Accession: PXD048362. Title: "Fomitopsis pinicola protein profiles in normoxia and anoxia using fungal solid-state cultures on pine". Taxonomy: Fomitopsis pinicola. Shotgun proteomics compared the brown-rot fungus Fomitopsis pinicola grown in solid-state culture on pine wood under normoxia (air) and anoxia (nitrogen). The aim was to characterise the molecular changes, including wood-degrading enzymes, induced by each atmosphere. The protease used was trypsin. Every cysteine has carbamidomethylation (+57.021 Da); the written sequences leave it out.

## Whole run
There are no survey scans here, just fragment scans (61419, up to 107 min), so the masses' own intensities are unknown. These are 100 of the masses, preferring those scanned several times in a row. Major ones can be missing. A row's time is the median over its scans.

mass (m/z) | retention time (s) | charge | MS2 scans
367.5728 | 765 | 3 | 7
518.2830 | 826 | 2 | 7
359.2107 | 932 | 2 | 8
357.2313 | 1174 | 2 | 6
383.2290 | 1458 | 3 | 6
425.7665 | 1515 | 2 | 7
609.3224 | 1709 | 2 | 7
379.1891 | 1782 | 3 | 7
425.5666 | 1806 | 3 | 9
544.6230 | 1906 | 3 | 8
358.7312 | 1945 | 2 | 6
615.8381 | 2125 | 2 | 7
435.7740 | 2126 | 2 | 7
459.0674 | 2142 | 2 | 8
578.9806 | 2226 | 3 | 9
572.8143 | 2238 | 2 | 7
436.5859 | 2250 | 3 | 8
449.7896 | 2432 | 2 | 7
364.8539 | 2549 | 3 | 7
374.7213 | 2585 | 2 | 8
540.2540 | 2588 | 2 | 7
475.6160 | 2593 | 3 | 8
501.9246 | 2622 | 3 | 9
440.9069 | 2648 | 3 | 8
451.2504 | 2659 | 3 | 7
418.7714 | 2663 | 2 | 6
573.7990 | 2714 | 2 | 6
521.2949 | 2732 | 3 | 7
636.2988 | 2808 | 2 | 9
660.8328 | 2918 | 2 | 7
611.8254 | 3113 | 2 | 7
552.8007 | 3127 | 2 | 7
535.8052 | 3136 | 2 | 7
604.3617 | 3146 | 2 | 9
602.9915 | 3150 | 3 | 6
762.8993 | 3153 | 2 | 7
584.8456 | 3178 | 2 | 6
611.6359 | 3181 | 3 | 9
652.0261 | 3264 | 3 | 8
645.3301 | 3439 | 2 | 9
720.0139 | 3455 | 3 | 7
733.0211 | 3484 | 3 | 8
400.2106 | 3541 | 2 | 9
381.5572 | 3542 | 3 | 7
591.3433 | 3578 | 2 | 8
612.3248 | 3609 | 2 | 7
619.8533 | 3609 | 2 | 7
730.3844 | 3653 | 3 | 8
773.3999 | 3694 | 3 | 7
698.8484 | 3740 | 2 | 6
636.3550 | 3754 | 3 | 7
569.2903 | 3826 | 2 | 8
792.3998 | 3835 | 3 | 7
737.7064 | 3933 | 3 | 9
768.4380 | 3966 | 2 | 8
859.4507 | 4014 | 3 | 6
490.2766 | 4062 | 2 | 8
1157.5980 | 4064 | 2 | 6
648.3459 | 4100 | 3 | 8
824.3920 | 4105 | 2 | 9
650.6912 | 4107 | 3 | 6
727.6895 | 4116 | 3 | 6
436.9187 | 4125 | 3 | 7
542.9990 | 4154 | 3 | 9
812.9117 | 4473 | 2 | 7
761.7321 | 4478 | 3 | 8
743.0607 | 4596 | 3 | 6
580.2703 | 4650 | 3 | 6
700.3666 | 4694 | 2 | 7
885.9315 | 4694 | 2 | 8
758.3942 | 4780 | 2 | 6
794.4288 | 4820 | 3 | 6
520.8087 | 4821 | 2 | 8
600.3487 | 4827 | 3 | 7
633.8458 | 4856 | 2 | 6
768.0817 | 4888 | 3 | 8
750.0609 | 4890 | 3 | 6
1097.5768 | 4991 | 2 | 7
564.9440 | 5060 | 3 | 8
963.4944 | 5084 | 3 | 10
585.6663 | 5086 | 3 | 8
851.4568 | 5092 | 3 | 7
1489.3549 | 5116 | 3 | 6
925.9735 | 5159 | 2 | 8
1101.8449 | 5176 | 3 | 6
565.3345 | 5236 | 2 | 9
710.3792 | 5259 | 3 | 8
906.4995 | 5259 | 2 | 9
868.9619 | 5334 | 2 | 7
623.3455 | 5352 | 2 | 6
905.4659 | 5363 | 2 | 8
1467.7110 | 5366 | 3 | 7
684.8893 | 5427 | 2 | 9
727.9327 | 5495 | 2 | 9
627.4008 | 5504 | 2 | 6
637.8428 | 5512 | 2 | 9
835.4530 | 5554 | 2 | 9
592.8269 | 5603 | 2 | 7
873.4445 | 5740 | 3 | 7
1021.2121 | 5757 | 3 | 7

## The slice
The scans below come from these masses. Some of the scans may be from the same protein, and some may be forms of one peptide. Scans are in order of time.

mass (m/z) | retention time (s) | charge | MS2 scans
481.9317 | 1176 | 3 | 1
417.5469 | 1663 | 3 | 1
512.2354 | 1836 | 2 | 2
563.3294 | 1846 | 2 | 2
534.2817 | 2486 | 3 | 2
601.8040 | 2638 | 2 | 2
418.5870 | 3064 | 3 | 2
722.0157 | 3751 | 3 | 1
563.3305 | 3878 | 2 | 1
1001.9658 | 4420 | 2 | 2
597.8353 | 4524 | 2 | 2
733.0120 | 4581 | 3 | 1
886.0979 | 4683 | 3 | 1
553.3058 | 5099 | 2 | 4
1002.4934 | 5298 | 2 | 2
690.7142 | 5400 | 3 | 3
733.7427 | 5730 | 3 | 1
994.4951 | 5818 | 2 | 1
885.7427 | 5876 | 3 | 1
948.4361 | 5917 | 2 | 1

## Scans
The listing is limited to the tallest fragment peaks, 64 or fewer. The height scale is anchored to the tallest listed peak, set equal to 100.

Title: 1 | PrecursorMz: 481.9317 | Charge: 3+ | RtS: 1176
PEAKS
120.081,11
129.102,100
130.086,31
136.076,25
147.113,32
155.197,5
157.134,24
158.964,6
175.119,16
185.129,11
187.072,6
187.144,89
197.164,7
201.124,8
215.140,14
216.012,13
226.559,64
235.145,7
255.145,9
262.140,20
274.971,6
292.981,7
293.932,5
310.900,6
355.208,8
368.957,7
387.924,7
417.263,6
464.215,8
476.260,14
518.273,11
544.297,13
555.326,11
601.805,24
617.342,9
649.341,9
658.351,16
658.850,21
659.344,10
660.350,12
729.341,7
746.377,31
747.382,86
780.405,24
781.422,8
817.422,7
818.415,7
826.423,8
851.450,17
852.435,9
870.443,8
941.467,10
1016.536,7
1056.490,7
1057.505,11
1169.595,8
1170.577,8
Ion assignments:
129.102: y1-H2O
130.086: y1-NH3
147.113: y1
262.140: y2
476.260: prec-NH3+++
544.297: y9++
601.805: y10++
649.341: b11++
658.351: y11++
658.850: y11++ 13C
1016.536: y8
Rank 1: KLDAEEQRLVDK - 0.99
Probably co-isolated: LAYVYHAK [z=2] - b2 185.129, y3 355.208, y4 518.273, y5 617.342, b6 747.382, y6 780.405, b7 818.415

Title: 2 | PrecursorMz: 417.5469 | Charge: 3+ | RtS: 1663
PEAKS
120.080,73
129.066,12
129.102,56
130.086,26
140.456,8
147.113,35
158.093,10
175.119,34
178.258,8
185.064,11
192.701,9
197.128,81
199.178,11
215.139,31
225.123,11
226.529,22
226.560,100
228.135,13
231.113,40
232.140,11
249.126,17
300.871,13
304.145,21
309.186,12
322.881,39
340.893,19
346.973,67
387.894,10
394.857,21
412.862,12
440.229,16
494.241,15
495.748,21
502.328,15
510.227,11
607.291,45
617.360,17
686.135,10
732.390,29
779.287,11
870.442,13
Ion assignments:
120.080: immonium F
129.102: y1-H2O
130.086: y1-NH3
147.113: y1
215.139: a2
225.123: b2-H2O
309.186: y5++
440.229: y7++
495.748: y8-H2O++
502.328: y4
617.360: y5
732.390: y6
Rank 1: ELEFDDQKVK - 0.99

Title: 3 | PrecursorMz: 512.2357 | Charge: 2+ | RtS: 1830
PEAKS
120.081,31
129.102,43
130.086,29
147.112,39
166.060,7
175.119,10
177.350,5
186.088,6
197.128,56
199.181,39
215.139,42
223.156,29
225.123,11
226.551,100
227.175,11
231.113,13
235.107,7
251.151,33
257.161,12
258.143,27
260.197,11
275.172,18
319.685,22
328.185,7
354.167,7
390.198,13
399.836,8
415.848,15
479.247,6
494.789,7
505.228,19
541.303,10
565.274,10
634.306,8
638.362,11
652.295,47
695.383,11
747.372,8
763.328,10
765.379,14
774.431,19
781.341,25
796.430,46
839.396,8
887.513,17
Relative to scan 2, the neutral mass is about 227.16 Da lighter. The peaks in common include that scan's y1. Moved by the same mass: that scan's y4 to 275.172 (y2 here), y5 to 390.198 (y3 here), y6 to 505.228 (y4 here).
Ion assignments:
120.081: immonium F
129.102: y1-H2O
130.086: y1-NH3
147.112: y1
215.139: a2
225.123: b2-H2O
257.161: y2-H2O
258.143: y2-NH3
275.172: y2
354.167: b3-H2O
390.198: y3
505.228: y4
652.295: y5
763.328: y6-H2O
781.341: y6
Rank 1: ELEFDDQK - 0.99

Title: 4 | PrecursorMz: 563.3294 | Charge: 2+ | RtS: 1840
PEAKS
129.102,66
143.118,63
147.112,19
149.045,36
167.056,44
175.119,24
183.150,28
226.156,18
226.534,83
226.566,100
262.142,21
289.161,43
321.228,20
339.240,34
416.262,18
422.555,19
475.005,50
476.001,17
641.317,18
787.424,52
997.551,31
Ion assignments:
129.102: y1-H2O
147.112: y1
226.156: b2
262.142: y2
321.228: b3-H2O
339.240: b3
641.317: int(PSDLID)
787.424: y7
997.551: y9
Rank 1: KPLPSDLIDK - 0.99

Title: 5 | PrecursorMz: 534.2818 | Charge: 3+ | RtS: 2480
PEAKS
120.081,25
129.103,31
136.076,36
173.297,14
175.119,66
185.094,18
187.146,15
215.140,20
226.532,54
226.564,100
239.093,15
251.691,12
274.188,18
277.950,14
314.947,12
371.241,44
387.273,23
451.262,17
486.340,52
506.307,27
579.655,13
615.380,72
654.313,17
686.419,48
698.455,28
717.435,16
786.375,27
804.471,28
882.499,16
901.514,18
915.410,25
Ion assignments:
175.119: y1
215.140: a2
274.188: y2
371.241: a3
387.273: y3
486.340: y4
615.380: y5
686.419: y6
786.375: b7
915.410: b8
Rank 1: ELRDASNEAEVLVR - 0.99

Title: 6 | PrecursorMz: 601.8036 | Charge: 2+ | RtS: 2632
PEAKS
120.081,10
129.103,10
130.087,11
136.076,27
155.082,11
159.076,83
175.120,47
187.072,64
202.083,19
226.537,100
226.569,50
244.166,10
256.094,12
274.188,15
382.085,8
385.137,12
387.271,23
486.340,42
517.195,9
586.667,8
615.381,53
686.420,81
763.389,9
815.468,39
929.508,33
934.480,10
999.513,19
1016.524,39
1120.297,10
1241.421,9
Against scan 5, this peptide measures about 398.23 Da lighter. Shared peaks include that scan's y1, y2, y3, y4, y5 and y6.
Ion assignments:
159.076: a2
175.120: y1
187.072: b2
202.083: int(SN)
256.094: b3-H2O
274.188: y2
387.271: y3
486.340: y4
517.195: b5
615.381: y5
686.420: y6
815.468: y7
929.508: y8
999.513: y9-NH3
1016.524: y9
Rank 1: DASNEAEVLVR - 0.99

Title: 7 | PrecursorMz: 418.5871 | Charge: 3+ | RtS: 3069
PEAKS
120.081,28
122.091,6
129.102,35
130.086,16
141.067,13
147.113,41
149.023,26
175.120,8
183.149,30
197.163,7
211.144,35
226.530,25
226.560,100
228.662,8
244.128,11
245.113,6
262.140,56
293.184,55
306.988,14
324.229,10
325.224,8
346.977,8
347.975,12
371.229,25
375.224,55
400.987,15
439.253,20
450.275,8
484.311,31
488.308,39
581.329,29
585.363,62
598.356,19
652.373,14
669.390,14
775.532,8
Ion assignments:
129.102: y1-H2O
130.086: y1-NH3
147.113: y1
183.149: int(PL-CO)
211.144: int(PL)
244.128: y2-H2O
245.113: y2-NH3
262.140: y2
293.184: y5++
324.229: int(PLL)
371.229: b3
375.224: y3
439.253: int(PLLD)
484.311: b4
488.308: y4
581.329: b5-NH3
585.363: y5
598.356: b5
669.390: b6
Rank 1: KLEINAPLLDK - 0.99

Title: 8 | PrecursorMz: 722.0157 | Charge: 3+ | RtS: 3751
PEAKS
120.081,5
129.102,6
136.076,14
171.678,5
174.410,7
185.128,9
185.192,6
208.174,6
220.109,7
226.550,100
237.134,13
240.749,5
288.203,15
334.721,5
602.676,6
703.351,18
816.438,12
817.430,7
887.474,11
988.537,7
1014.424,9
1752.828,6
Ion assignments:
136.076: immonium Y
237.134: b2
288.203: y2
703.351: y5
816.438: y6
887.474: y7
Rank 1: VHTDKESTDYTALWNDLR - 0.90

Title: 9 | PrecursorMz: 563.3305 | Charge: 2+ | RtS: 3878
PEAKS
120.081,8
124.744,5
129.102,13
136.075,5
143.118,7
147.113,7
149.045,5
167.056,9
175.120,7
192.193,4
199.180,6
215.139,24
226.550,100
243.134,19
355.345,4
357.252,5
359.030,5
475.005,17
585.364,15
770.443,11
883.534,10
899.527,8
Compared with scan 7, the neutral mass is about 128.09 Da lighter. Recurring here: scan 7's y1 and y5. Shifted by that mass: scan 7's b3 to 243.134 (b2 here).
Ion assignments:
129.102: y1-H2O
147.113: y1
215.139: a2
243.134: b2
585.364: y5
770.443: y7
883.534: y8
Rank 1: LEINAPLLDK - 0.90

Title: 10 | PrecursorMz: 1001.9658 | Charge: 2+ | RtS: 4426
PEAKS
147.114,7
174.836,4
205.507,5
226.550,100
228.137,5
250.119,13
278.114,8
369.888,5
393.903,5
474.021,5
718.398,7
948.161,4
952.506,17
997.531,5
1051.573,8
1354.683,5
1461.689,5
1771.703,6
Ion assignments:
147.114: y1
250.119: a2
278.114: b2
718.398: y6
952.506: y8
1051.573: y9
Rank 1: NYNEENSTVSFTLEDLK - 0.90

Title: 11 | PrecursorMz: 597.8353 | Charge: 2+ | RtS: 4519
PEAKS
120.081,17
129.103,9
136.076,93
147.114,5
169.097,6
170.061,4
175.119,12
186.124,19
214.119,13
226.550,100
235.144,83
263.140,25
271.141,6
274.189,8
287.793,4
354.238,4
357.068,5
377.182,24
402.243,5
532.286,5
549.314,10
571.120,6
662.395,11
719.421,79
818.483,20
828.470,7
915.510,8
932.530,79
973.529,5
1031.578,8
Ion assignments:
120.081: immonium F
136.076: immonium Y
175.119: y1
186.124: int(VN-CO)
214.119: int(VN)
235.144: a2
263.140: b2
271.141: int(NVG)
377.182: b3
402.243: y3
532.286: y4-NH3
549.314: y4
662.395: y5
719.421: y6
818.483: y7
915.510: y8-NH3
932.530: y8
Rank 1: YVNVGLFNLR - 0.99

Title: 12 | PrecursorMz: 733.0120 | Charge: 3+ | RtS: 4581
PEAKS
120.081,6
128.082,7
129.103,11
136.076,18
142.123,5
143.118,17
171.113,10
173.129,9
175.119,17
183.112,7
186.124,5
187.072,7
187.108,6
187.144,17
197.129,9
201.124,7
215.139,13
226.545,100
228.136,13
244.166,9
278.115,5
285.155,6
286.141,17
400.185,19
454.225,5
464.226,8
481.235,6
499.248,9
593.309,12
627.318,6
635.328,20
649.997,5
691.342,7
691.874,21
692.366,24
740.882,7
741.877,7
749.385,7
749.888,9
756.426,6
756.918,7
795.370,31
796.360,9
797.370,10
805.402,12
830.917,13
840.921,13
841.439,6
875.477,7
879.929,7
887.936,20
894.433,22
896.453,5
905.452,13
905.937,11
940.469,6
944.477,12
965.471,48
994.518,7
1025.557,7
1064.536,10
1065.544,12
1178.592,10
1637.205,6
Ion assignments:
136.076: immonium Y
175.119: y1
187.072: b2
464.226: y4
691.342: y12++
740.882: y13++
805.402: y14++
840.921: y15++
896.453: y16-H2O++
905.452: y16++
Rank 1: DASNEAEVLVRDYGVDASMR - 0.90
Probably co-isolated: DGLNVAVSDLSSMR [z=2] - b3 286.141, b4 400.185, b5 499.248, y5 593.309, y7 795.370, y8 894.433, y9 965.471, y10 1064.536

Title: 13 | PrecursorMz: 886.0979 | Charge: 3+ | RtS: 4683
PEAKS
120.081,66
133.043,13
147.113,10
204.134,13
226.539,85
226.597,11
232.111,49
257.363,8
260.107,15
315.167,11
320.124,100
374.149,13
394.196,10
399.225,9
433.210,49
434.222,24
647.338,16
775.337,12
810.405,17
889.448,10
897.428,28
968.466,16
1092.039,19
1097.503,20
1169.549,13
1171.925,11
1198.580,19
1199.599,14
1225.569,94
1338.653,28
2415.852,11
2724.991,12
Ion assignments: -
Rank 1: unidentified
Seems to contain ions of: DGFLLGAEASYNVTEGK [z=2] - y1 147.113, y2 204.134, b3 320.124, b4 433.210, y4 434.222, y6 647.338, y8 897.428, y9 968.466, y12 1225.569, y13 1338.653

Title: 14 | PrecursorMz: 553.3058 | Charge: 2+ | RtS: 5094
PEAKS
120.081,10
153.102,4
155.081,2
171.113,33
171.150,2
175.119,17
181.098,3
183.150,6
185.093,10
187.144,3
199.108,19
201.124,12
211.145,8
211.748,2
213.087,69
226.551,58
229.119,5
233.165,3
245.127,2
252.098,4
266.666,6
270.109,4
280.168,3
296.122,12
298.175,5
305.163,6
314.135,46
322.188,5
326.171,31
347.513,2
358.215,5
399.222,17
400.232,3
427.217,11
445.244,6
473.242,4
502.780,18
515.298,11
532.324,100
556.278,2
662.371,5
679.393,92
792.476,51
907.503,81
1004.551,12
Ion assignments:
120.081: immonium F
171.113: a2
175.119: y1
181.098: b2-H2O
183.150: int(PI-CO)
185.093: int(PD-CO)
199.108: b2
201.124: int(DI-CO)
211.145: int(PI)
213.087: int(PD)
229.119: int(DI)
245.127: int(FP)
266.666: y4++
296.122: b3-H2O
305.163: y2-NH3
314.135: b3
322.188: y2
326.171: int(PDI)
358.215: int(IFP)
399.222: a4
427.217: b4
473.242: int(PDIF)
502.780: y8++
515.298: y4-NH3
532.324: y4
556.278: b5-H2O
662.371: y5-NH3
679.393: y5
792.476: y6
907.503: y7
1004.551: y8
Rank 1: TPDIFPIFR - 0.99

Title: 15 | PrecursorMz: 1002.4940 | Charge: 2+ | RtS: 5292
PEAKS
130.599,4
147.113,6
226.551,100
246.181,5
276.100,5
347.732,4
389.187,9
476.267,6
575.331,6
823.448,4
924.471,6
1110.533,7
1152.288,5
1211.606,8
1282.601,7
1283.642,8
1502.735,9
Ion assignments:
147.113: y1
246.181: y2
276.100: int(AGM(+15.99))
389.187: b4
476.267: y4
575.331: y5
924.471: y8
1110.533: y9
1211.606: y10
1502.735: y13
Rank 1: IAGM(+15.99)LGYATWADYVTEVK - 0.99

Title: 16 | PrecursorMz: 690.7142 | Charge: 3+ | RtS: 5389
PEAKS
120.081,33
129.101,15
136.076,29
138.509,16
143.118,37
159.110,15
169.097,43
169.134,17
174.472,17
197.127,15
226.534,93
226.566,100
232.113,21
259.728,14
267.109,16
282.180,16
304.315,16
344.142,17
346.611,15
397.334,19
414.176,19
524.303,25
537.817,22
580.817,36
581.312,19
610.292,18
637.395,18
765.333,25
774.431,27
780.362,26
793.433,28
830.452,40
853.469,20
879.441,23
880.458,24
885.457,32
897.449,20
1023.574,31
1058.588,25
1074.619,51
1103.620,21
Ion assignments:
120.081: immonium F
129.101: y1-H2O
136.076: immonium Y
267.109: b2
282.180: int(PAI)
414.176: b3
537.817: y9++
610.292: b5
637.395: int(PAILEI)
780.362: b7-H2O
793.433: y6
879.441: b8-H2O
897.449: b8
1074.619: y9
Rank 1: EHFPVSTVVPAILEIYQK - 0.90

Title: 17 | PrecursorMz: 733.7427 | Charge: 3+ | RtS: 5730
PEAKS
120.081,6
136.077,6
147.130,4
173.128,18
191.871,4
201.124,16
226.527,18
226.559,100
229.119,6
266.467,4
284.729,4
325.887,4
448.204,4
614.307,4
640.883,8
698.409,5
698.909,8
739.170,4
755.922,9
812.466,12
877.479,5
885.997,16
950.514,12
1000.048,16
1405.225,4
Ion assignments:
120.081: immonium F
173.128: a2
201.124: b2
229.119: int(VE)
640.883: y11++
698.409: y12++
698.909: y12++ 13C
755.922: y13++
812.466: y14++
877.479: y15-NH3++
885.997: y15++
950.514: y16++
1000.048: y17++
Rank 1: TVVEFLDDLEQKLRPIGAR - 0.90

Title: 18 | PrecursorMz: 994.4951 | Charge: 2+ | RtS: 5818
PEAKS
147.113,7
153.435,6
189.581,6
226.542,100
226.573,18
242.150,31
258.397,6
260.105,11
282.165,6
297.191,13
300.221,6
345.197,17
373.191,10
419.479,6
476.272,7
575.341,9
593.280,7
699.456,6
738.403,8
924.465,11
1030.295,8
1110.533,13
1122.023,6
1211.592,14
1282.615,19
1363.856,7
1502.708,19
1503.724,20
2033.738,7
Relative to scan 15, the neutral mass is about 16.00 Da lighter. Recurring here: that scan's y1, y4, y5, y8, y9, y10 and y13. Moved by the same mass: that scan's b4 to 373.191.
Ion assignments:
147.113: y1
242.150: b3
260.105: int(AGM)
345.197: a4
373.191: b4
476.272: y4
575.341: y5
738.403: y6
924.465: y8
1110.533: y9
1211.592: y10
1502.708: y13
Rank 1: IAGMLGYATWADYVTEVK - 0.99

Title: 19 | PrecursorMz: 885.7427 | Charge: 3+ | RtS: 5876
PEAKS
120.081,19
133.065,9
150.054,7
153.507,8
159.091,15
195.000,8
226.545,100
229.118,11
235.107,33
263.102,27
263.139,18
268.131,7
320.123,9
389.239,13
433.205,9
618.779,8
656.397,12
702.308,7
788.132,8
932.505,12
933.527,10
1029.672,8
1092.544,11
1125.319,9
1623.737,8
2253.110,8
Ion assignments:
120.081: immonium F
159.091: immonium W
235.107: a2
263.102: b2
389.239: y3
656.397: y6
702.308: int(PSQM(+15.99)LE)
932.505: y8
1092.544: y9
Rank 1: DFVEAPSQM(+15.99)LENWCFEPAVLEK - 0.60

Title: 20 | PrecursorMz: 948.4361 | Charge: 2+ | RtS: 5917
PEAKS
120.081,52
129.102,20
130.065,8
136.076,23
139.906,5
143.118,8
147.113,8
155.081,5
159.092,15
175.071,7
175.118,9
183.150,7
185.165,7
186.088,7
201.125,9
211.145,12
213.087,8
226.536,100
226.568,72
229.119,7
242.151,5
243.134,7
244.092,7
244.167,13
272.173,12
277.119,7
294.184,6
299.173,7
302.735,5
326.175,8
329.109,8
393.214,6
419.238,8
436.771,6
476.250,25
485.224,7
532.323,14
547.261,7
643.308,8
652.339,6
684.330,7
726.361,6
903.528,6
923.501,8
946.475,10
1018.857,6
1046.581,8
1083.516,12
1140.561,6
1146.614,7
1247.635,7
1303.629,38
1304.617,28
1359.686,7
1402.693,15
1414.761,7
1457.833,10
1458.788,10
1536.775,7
Ion assignments:
120.081: immonium F
136.076: immonium Y
175.071: a2
175.118: y1
272.173: y2
329.109: b4-H2O
419.238: y3
532.323: y4
643.308: y10-H2O++
923.501: y7
1083.516: y8
1303.629: y10
1402.693: y11
Rank 1: DSSGFVGYCYLDLFPR - 0.99

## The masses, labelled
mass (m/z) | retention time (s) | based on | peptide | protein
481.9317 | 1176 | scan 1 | KLDAEEQRLVDK | Metalloprotease (S8FVW8)
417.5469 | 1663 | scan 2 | ELEFDDQKVK | Metalloprotease (S8FVW8)
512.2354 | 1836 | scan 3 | ELEFDDQK | Metalloprotease (S8FVW8)
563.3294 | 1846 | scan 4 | KPLPSDLIDK | Metalloprotease (S8FVW8)
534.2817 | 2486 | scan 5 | ELRDASNEAEVLVR | Metalloprotease (S8FVW8)
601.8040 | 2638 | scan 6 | DASNEAEVLVR | Metalloprotease (S8FVW8)
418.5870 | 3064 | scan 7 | KLEINAPLLDK | Metalloprotease (S8FVW8)
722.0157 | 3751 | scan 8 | VHTDKESTDYTALWNDLR | Metalloprotease (S8FVW8)
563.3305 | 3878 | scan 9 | LEINAPLLDK | Metalloprotease (S8FVW8)
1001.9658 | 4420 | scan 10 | NYNEENSTVSFTLEDLK | Metalloprotease (S8FVW8)
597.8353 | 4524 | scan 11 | YVNVGLFNLR | Metalloprotease (S8FVW8)
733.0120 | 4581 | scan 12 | DASNEAEVLVRDYGVDASMR | Metalloprotease (S8FVW8)
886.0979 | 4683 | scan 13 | unassigned | -
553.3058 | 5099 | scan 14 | TPDIFPIFR | Metalloprotease (S8FVW8)
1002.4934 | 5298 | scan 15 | IAGM(+15.99)LGYATWADYVTEVK | Metalloprotease (S8FVW8)
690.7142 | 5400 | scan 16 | EHFPVSTVVPAILEIYQK | Metalloprotease (S8FVW8)
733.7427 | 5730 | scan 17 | TVVEFLDDLEQKLRPIGAR | Metalloprotease (S8FVW8)
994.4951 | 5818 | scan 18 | IAGMLGYATWADYVTEVK | Metalloprotease (S8FVW8)
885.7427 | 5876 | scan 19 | DFVEAPSQM(+15.99)LENWCFEPAVLEK (uncertain) | Metalloprotease (S8FVW8), if the peptide is right
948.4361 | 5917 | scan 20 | DSSGFVGYCYLDLFPR | Metalloprotease (S8FVW8)

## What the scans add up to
- Scans 1, 2, 3, 4, 5, 6, 7, 8, 9, 10, 11, 12, 14, 15, 16, 17, 18 and 20: 17 peptides of Metalloprotease (FOMPIDRAFT_159018, S8FVW8, Fomitopsis schrenkii). These scans cover residues 170-192, 212-223, 260-276, 303-311, 329-339, 347-364, 371-389, 429-456, 487-502, 613-622, 628-637 and 648-665 of its 767 residues. Scan 19 may belong here too.